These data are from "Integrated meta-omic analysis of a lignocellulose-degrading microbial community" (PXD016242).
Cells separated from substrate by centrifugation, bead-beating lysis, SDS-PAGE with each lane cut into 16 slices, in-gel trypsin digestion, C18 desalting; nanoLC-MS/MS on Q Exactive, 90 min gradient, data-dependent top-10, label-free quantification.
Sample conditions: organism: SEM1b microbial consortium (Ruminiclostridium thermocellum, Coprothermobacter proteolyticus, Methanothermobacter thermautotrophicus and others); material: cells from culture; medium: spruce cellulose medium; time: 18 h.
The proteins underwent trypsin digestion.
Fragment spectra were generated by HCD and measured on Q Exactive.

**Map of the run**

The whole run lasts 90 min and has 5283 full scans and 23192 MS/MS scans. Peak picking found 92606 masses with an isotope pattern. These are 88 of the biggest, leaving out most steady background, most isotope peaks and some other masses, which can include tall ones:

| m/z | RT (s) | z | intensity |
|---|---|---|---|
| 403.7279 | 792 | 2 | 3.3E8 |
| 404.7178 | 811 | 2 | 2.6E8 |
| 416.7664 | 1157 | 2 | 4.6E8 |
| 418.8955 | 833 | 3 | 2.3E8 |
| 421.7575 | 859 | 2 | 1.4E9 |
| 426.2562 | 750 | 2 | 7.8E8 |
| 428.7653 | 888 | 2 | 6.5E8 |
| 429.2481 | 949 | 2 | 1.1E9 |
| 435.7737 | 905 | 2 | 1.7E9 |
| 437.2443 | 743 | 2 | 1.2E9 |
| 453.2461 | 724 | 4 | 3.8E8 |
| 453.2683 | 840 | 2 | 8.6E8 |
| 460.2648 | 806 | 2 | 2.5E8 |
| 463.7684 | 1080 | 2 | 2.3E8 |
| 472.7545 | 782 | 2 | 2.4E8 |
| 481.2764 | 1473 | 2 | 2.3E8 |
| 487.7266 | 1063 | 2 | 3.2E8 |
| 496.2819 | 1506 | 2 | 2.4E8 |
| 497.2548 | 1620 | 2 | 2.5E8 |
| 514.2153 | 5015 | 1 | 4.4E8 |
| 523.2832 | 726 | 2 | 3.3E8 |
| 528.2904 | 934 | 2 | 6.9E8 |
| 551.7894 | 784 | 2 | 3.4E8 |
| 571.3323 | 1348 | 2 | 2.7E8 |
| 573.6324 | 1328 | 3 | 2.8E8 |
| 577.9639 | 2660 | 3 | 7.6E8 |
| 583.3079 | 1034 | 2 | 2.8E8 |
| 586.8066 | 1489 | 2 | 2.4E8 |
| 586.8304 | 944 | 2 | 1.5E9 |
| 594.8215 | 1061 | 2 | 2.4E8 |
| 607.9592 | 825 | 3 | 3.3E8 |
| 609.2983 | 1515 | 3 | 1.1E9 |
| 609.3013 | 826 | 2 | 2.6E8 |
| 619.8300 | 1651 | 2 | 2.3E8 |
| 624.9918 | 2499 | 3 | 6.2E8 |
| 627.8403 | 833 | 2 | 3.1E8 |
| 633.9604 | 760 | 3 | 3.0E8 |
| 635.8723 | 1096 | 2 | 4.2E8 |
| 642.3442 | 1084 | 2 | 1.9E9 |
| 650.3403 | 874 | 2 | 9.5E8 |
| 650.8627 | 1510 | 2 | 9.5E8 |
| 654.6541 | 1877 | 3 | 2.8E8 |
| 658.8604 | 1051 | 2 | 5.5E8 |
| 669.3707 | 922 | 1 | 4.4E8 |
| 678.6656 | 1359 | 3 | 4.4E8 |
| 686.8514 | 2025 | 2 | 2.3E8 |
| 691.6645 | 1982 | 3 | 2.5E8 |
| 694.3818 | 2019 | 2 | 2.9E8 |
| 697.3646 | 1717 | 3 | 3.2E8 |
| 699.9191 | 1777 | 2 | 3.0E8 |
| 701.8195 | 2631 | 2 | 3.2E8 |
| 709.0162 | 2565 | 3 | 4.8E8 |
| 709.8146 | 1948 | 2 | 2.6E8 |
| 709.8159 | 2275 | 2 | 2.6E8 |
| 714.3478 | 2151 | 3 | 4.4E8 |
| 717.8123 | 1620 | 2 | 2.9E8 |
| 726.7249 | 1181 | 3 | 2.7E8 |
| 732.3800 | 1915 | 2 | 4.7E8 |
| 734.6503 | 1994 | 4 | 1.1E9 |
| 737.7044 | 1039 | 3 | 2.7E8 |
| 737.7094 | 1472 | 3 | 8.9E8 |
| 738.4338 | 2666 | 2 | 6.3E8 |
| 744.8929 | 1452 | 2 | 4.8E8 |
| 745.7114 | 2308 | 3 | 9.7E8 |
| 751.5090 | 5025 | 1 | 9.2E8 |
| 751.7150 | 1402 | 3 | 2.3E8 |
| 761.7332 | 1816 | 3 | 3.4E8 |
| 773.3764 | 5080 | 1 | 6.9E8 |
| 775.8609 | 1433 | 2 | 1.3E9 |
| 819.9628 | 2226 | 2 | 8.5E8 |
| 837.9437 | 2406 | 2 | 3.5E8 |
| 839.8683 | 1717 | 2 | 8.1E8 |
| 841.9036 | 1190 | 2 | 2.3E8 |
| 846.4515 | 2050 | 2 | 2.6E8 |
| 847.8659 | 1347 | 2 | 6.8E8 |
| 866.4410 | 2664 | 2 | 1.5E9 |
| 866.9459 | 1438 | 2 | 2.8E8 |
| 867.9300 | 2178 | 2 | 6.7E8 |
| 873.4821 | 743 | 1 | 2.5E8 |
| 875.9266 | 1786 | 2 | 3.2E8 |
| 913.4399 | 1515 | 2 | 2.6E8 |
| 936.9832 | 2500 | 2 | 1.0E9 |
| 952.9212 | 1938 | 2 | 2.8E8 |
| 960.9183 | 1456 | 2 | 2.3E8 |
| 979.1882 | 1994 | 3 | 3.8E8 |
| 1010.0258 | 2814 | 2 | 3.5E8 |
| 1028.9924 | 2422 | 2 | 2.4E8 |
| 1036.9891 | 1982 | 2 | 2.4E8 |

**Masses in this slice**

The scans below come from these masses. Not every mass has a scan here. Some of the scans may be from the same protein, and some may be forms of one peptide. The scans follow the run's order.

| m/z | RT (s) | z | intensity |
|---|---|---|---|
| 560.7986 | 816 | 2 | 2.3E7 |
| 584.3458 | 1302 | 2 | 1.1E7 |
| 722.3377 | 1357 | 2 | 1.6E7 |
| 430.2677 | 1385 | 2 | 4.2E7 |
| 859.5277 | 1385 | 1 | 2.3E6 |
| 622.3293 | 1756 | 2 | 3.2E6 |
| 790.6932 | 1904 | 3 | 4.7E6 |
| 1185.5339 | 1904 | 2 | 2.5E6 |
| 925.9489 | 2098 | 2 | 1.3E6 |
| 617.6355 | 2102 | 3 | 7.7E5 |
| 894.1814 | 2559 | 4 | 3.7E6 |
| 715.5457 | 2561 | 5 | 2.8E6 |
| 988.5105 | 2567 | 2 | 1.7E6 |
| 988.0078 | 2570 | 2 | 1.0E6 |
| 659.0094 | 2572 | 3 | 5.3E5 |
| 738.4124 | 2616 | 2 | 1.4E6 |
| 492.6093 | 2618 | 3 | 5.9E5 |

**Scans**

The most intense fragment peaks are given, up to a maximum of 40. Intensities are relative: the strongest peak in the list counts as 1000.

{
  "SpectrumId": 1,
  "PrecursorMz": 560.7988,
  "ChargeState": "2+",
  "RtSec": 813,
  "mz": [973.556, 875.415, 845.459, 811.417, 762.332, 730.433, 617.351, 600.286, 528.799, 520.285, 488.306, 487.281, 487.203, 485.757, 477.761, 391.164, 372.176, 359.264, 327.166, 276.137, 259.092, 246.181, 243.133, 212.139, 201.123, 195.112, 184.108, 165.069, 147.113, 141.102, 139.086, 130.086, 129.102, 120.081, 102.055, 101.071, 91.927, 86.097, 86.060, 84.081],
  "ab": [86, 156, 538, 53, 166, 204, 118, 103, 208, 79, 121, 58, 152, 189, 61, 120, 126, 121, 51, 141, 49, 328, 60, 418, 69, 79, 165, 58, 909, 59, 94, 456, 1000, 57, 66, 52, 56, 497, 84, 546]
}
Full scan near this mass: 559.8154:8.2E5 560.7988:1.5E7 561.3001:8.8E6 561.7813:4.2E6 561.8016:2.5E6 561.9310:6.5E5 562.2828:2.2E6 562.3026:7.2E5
Marked peaks: 147.113 y1 +K; 246.181 y2 +V; 359.264 y3 +L; 488.306 y4 +E; 617.351 y5 +E; 730.433 y6 +L; 845.459 y7 +D; 973.556 y8 +K; 487.281 y8²⁺; 276.137 b2 +M[Oxidation]K; 391.164 b3 +D; 762.332 b6 +LEE; 875.415 b7 +L; 129.102 y1-H2O; 130.086 y1-NH3; 212.139 b2-CH4SO; 327.166 b3-CH4SO; 811.417 b7-CH4SO; 528.799 precursor-CH4SO²⁺; 243.133 internal-LE; 259.092 internal-EE; 372.176 internal-LEE; 487.203 internal-DLEE; 84.081 Imm-K-NH3; 86.097 Imm-L/I; 102.055 Imm-E
Shortlist:
1. M[Oxidation]KDLEELVK (0.99)
Protein: Succinyl-diaminopimelate desuccinylase (COPRO5265_0246, B5Y767, Coprothermobacter proteolyticus)

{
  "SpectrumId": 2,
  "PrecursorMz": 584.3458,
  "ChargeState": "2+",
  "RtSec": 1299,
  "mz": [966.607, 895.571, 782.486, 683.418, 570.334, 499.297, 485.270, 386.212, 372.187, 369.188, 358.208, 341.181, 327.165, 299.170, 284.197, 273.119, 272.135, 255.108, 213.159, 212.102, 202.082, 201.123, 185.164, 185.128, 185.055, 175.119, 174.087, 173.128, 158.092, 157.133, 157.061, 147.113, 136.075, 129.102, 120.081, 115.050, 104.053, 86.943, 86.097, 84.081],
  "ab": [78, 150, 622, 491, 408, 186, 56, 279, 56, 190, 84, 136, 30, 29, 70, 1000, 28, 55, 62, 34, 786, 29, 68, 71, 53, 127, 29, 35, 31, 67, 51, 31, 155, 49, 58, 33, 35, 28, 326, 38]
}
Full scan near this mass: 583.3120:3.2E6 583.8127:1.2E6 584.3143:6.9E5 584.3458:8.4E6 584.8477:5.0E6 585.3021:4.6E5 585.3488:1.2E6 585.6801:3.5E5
Marked peaks: 175.119 y1 +R; 386.212 y3 +PN; 499.297 y4 +I; 570.334 y5 +A; 683.418 y6 +L; 895.571 y8 +IV; 966.607 y9 +A; 202.082 b2 +SN; 273.119 b3 +A; 485.270 b5 +IV; 158.092 y1-NH3; 272.135 y2-NH3; 369.188 y3-NH3; 185.055 b2-NH3; 255.108 b3-H2O; 174.087 a2; 157.133 internal-AI-CO; 185.128 internal-AI; 185.164 internal-IV-CO; 212.102 internal-PN; 213.159 internal-IV; 284.197 internal-AIV; 299.170 internal-NAI; 86.097 Imm-L/I
Shortlist:
1. SNAIVLAIPNR (0.99)
Protein: Bifunctional purine biosynthesis protein PurH (purH, L7VU32, Thermoclostridium stercorarium)

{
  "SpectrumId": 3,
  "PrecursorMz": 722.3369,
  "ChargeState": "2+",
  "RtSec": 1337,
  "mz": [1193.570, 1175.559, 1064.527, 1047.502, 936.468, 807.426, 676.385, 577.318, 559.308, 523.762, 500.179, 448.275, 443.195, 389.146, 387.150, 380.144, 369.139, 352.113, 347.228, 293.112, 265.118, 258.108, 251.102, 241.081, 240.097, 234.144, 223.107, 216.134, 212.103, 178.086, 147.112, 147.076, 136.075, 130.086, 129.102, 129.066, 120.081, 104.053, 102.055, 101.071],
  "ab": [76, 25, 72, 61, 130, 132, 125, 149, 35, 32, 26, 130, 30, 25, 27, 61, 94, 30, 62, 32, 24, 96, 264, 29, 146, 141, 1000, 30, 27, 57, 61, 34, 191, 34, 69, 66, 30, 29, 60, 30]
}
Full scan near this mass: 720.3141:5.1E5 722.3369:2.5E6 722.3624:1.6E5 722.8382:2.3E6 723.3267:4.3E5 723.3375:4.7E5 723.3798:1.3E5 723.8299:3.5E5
Marked peaks: 147.112 y1 +K; 234.144 y2 +S; 347.228 y3 +L; 448.275 y4 +T; 577.318 y5 +E; 676.385 y6 +V; 807.426 y7 +M; 936.468 y8 +E; 1064.527 y9 +Q; 1193.570 y10 +E; 251.102 b2 +SY; 380.144 b3 +E; 129.102 y1-H2O; 130.086 y1-NH3; 216.134 y2-H2O; 559.308 y5-H2O; 1047.502 y9-NH3; 523.762 y9-H2O²⁺; 1175.559 y10-H2O; 223.107 a2; 240.097 internal-EQ-H2O; 258.108 internal-EQ; 265.118 internal-YE-CO; 293.112 internal-YE; 369.139 internal-EQE-H2O; 387.150 internal-EQE; 389.146 internal-QEM; 101.071 Imm-Q; 102.055 Imm-E; 104.053 Imm-M; 136.075 Imm-Y
Shortlist:
1. SYEQEMVETLSK (0.99)
Protein: Succinyl-diaminopimelate desuccinylase (COPRO5265_0246, B5Y767, Coprothermobacter proteolyticus)

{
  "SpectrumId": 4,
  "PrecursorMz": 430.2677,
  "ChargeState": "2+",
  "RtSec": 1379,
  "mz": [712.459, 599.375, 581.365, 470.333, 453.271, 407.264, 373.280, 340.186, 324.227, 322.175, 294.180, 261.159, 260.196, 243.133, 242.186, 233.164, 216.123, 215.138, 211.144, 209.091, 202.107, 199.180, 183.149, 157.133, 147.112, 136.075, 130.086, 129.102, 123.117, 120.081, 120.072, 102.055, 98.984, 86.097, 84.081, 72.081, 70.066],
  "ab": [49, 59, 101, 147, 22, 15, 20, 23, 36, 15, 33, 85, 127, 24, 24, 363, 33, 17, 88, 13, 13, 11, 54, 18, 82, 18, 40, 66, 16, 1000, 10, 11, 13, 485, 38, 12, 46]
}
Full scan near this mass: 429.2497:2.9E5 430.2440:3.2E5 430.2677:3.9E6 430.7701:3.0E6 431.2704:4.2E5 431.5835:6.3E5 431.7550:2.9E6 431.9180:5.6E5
Marked peaks: 147.112 y1 +K; 260.196 y2 +L; 373.280 y3 +I; 470.333 y4 +P; 599.375 y5 +E; 712.459 y6 +L; 261.159 b2 +FL; 129.102 y1-H2O; 130.086 y1-NH3; 242.186 y2-H2O; 581.365 y5-H2O; 233.164 a2; 183.149 internal-PI-CO; 211.144 internal-PI; 215.138 internal-LE-CO; 243.133 internal-LE; 322.175 internal-LEP-H2O; 324.227 internal-PIL; 340.186 internal-LEP; 453.271 internal-LEPI; 70.066 Imm-P; 84.081 Imm-K-NH3; 86.097 Imm-L/I; 102.055 Imm-E; 120.081 Imm-F
Shortlist:
1. FLEPILK (0.99)
Protein: Succinyl-diaminopimelate desuccinylase (COPRO5265_0246, B5Y767, Coprothermobacter proteolyticus)

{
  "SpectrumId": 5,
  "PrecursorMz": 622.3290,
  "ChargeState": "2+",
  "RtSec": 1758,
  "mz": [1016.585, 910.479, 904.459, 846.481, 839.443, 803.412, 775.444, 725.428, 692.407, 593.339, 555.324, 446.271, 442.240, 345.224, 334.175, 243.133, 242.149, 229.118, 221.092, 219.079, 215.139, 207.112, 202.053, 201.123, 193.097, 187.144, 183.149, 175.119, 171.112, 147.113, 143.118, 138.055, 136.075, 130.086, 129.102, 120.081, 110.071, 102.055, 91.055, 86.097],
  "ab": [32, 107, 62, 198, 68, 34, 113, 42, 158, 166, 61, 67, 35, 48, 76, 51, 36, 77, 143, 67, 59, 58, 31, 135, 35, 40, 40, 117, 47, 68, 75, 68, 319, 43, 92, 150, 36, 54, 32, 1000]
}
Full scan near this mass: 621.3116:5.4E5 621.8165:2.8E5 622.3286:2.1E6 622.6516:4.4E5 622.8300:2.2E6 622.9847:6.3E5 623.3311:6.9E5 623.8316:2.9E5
Marked peaks: 345.224 y3 +GVR[Methyl]; 446.271 y4 +T; 593.339 y5 +F; 692.407 y6 +V; 839.443 y7 +M[Oxidation]; 910.479 y8 +A; 221.092 b2 +YG; 334.175 b3 +I; 775.444 y7-CH4SO; 846.481 y8-CH4SO; 1016.585 y10-CH4SO; 193.097 a2; 143.118 internal-GI-CO; 171.112 internal-GI; 219.079 internal-AM[Oxidation]; 242.149 internal-GIA; 86.097 Imm-L/I; 120.081 Imm-F; 136.075 Imm-Y
Shortlist:
1. YGIAM[Oxidation]VFTGVR[Methyl] (0.40)
Protein: Bifunctional purine biosynthesis protein PurH (purH, L7VU32, Thermoclostridium stercorarium), if the peptide is right

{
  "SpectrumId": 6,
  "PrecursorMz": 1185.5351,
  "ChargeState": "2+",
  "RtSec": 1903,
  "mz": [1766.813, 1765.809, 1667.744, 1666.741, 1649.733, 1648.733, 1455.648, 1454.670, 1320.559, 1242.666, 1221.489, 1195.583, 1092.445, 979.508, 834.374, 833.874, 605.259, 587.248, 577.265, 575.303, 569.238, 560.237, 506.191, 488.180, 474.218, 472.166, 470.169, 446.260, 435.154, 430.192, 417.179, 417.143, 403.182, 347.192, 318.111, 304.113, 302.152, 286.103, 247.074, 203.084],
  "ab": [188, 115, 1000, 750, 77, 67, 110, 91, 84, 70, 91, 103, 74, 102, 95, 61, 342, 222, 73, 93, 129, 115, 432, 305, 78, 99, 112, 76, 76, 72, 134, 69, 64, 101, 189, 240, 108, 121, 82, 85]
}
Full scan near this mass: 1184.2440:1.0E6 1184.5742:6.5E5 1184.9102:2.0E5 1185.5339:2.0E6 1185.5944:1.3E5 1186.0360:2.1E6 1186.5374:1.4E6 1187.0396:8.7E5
Marked peaks: 347.192 y3 +AEK; 446.260 y4 +V; 575.303 y5 +E; 979.508 y9; 1195.583 y11 +SE; 1454.670 y14 +SGD; 1666.741 y16 +PD; 833.874 y16²⁺; 1765.809 y17 +V; 304.113 b3 +STD; 435.154 b4 +M; 506.191 b5 +A; 605.259 b6 +V; 1648.733 y16-H2O; 286.103 b3-H2O; 417.143 b4-H2O; 488.180 b5-H2O; 587.248 b6-H2O; 577.265 a6; 203.084 internal-MA; 247.074 internal-DM; 302.152 internal-MAV; 318.111 internal-DMA; 417.179 internal-DMAV; 472.166 internal-PDSGD; 834.374 y16²⁺ 13C; 1649.733 y16-H2O 13C; 1667.744 y16 13C; 1766.813 y17 13C
Shortlist:
1. STDMAVVPDSGDSEGSFIEVAEK (0.99)
Protein: Succinyl-diaminopimelate desuccinylase (COPRO5265_0246, B5Y767, Coprothermobacter proteolyticus)

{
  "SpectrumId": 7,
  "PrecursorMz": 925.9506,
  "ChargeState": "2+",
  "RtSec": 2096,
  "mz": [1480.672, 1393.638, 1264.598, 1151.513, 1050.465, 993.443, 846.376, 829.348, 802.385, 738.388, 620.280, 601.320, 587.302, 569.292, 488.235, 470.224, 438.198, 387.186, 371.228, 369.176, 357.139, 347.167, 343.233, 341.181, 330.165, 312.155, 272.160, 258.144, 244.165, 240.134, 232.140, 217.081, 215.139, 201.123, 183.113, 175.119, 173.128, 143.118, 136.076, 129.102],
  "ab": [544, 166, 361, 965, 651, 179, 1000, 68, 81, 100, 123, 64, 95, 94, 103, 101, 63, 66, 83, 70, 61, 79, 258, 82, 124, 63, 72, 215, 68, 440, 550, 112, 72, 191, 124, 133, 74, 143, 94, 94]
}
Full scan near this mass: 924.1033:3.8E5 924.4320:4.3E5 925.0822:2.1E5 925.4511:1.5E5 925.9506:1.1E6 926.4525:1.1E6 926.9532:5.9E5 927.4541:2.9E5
Marked peaks: 175.119 y1 +R; 232.140 y2 +G; 347.167 y3 +D; 620.280 y5 +C[Carbamidomethyl]L; 846.376 y7 +PE; 993.443 y8 +F; 1050.465 y9 +G; 1151.513 y10 +T; 1264.598 y11 +I; 1393.638 y12 +E; 1480.672 y13 +S; 201.123 b2 +VT; 258.144 b3 +G; 371.228 b4 +I; 587.302 b6 +SE; 829.348 y7-NH3; 183.113 b2-H2O; 240.134 b3-H2O; 569.292 b6-H2O; 173.128 a2; 343.233 a4; 215.139 internal-IT; 217.081 internal-SE; 272.160 internal-TGI; 312.155 internal-ISE-H2O; 330.165 internal-ISE; 387.186 internal-GISE
Shortlist:
1. VTGISEITGFPEC[Carbamidomethyl]LDGR (0.99)
Protein: Bifunctional purine biosynthesis protein PurH (purH, L7VU32, Thermoclostridium stercorarium)

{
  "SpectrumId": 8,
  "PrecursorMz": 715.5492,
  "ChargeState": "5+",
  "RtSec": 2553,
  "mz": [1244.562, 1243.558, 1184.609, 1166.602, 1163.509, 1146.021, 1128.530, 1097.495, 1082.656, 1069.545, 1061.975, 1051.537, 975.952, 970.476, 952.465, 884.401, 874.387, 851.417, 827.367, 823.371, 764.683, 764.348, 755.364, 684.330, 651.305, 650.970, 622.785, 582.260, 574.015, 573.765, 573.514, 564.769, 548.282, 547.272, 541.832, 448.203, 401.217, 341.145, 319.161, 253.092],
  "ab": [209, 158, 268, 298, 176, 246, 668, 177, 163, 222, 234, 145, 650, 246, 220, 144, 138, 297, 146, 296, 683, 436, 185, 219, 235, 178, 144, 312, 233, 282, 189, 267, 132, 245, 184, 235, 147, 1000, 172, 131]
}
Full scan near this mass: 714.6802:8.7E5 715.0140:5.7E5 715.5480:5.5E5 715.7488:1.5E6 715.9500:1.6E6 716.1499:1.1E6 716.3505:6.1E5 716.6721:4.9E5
Marked peaks: 319.161 y3 +DGK; 448.203 y4 +E; 547.272 y5 +V; 684.330 y6 +H; 755.364 y7 +A; 1128.530 y10 +PFE; 564.769 y10²⁺; 1243.558 y11 +D; 827.367 y14²⁺ +WSH; 975.952 y17²⁺ +PSL; 650.970 y17³⁺; 1061.975 y19²⁺ +GD; 1097.495 y20²⁺ +A; 1146.021 y21²⁺ +P; 764.348 y21³⁺; 401.217 b3 +TLW; 548.282 b4 +F; 1184.609 b10; 1166.602 b10-H2O; 253.092 internal-HD; 341.145 internal-PAGD; 651.305 y17³⁺ 13C; 764.683 y21³⁺ 13C; 1244.562 y11 13C
Shortlist:
1. TLWFIGHLDTVPAGDPSLWSHDPFEAHVEDGK (0.98)
Protein: Succinyl-diaminopimelate desuccinylase (COPRO5265_0246, B5Y767, Coprothermobacter proteolyticus)

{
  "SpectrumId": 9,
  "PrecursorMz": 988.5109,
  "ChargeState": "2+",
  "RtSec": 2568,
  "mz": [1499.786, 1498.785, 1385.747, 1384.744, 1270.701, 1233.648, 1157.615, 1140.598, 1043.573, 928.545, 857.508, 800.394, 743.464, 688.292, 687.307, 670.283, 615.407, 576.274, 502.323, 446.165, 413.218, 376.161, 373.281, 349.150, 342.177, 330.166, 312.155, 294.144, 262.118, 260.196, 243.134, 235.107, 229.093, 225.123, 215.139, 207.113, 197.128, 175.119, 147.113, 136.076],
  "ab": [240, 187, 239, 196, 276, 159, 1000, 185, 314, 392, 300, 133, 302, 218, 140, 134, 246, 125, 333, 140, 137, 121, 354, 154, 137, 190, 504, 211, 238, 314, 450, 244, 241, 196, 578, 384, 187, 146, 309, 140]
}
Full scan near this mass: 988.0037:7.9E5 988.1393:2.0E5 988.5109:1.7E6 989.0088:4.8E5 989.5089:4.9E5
Marked peaks: 147.113 y1 +K; 260.196 y2 +L; 373.281 y3 +L; 502.323 y4 +E; 615.407 y5 +L; 743.464 y7 +GA; 857.508 y8 +N; 928.545 y9 +A; 1043.573 y10 +D; 1157.615 y11 +N; 1270.701 y12 +I; 1384.744 y13 +N; 1498.785 y14 +N; 243.134 b2 +EL; 330.166 b3 +S; 1140.598 y11-NH3; 225.123 b2-H2O; 312.155 b3-H2O; 687.307 b6-H2O; 688.292 b6-NH3; 800.394 b7-H2O; 215.139 a2; 207.113 internal-SF-CO; 229.093 internal-NN; 235.107 internal-SF; 262.118 internal-FN; 342.177 internal-NNI; 349.150 internal-SFN; 376.161 internal-FNN; 1385.747 y13 13C; 1499.786 y14 13C
Shortlist:
1. ELSFNNINDANGALELLK selected as M+1 (0.99)
Protein: Bifunctional purine biosynthesis protein PurH (purH, L7VU32, Thermoclostridium stercorarium)

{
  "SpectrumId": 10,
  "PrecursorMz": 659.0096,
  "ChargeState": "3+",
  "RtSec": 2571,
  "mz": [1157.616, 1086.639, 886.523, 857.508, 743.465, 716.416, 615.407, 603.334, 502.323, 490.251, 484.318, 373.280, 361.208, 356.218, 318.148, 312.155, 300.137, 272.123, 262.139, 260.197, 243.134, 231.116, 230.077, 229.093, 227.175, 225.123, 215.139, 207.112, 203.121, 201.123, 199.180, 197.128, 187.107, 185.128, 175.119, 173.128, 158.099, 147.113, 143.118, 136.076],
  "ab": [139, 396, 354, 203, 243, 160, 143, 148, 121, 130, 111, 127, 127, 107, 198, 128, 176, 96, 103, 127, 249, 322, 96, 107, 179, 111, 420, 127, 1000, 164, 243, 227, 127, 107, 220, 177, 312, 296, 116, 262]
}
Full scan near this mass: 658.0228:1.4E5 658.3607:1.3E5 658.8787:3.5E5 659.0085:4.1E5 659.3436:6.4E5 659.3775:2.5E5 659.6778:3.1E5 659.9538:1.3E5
Marked peaks: 147.113 y1 +K; 260.197 y2 +L; 373.280 y3 +L; 502.323 y4 +E; 615.407 y5 +L; 743.465 y7 +GA; 857.508 y8 +N; 1157.616 y11 +NDA; 243.134 b2 +EL; 225.123 b2-H2O; 312.155 b3-H2O; 215.139 a2; 356.218 internal-LEL
Shortlist:
1. ELSFNNINDANGALELLK (0.99)
Protein: Bifunctional purine biosynthesis protein PurH (purH, L7VU32, Thermoclostridium stercorarium)

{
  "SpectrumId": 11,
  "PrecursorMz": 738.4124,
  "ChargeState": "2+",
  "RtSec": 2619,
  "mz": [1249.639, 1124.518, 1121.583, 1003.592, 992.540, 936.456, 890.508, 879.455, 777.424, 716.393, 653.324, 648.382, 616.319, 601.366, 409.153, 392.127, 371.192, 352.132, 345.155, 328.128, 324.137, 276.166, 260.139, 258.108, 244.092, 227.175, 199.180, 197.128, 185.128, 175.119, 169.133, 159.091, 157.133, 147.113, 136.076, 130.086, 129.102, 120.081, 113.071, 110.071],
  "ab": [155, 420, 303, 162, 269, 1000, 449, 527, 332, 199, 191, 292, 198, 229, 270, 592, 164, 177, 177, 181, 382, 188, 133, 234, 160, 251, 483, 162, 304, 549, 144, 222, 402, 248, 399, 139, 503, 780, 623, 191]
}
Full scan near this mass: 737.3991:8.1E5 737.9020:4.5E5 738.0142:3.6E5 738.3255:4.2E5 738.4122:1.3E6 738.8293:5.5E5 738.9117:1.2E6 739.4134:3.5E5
Marked peaks: 175.119 y1 +R; 648.382 y6; 777.424 y7 +E; 890.508 y8 +L; 1003.592 y9 +L; 185.128 b2 +LA; 157.133 a2; 120.081 Imm-F
Shortlist:
1. LASNSLLEGLVFGR (0.90)
Protein: L-aspartate oxidase (Cthe_2355, A3DHX8, Acetivibrio thermocellus)
Likely interfering peptide: ILQEIYDVIVDR/2 at m/z 738.41, with 227.175 b2; 601.366 y5; 716.393 y6; 879.455 y7; 992.540 y8; 1121.583 y9; 1249.639 y10

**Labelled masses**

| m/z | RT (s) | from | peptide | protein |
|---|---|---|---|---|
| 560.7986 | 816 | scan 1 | M[Oxidation]KDLEELVK | Succinyl-diaminopimelate desuccinylase (B5Y767) |
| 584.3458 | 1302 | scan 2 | SNAIVLAIPNR | purH |
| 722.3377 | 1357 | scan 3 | SYEQEMVETLSK | Succinyl-diaminopimelate desuccinylase (B5Y767) |
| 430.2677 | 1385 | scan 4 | FLEPILK | Succinyl-diaminopimelate desuccinylase (B5Y767) |
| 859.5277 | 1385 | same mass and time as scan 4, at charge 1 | FLEPILK | Succinyl-diaminopimelate desuccinylase (B5Y767) |
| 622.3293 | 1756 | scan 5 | YGIAM[Oxidation]VFTGVR[Methyl] (only a guess) | purH, if the peptide is right |
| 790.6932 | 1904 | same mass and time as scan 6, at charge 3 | STDMAVVPDSGDSEGSFIEVAEK | Succinyl-diaminopimelate desuccinylase (B5Y767) |
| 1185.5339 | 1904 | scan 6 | STDMAVVPDSGDSEGSFIEVAEK | Succinyl-diaminopimelate desuccinylase (B5Y767) |
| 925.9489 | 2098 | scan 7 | VTGISEITGFPEC[Carbamidomethyl]LDGR | purH |
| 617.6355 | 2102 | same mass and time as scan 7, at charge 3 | VTGISEITGFPEC[Carbamidomethyl]LDGR | purH |
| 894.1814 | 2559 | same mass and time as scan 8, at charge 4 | TLWFIGHLDTVPAGDPSLWSHDPFEAHVEDGK | Succinyl-diaminopimelate desuccinylase (B5Y767) |
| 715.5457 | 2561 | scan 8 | TLWFIGHLDTVPAGDPSLWSHDPFEAHVEDGK | Succinyl-diaminopimelate desuccinylase (B5Y767) |
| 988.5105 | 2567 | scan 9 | ELSFNNINDANGALELLK selected as M+1 | purH |
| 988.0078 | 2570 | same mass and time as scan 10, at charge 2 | ELSFNNINDANGALELLK | purH |
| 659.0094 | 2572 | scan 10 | ELSFNNINDANGALELLK | purH |
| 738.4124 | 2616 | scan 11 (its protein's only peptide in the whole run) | LASNSLLEGLVFGR | L-aspartate oxidase (A3DHX8) (rests on one peptide) |
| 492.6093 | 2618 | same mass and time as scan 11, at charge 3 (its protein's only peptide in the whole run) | LASNSLLEGLVFGR | L-aspartate oxidase (A3DHX8) (rests on one peptide) |

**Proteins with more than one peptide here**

- Scans 1, 3, 4, 6 and 8: 5 peptides of Succinyl-diaminopimelate desuccinylase (COPRO5265_0246, B5Y767, Coprothermobacter proteolyticus). These scans cover residues 1-21, 44-50, 85-116 and 177-199 of its 406 residues.
- Scans 2, 7, 9 and 10: 3 peptides of Bifunctional purine biosynthesis protein PurH (purH, L7VU32, Thermoclostridium stercorarium). These scans cover residues 46-62, 246-263 and 416-426 of its 513 residues. Scan 5 may belong here too.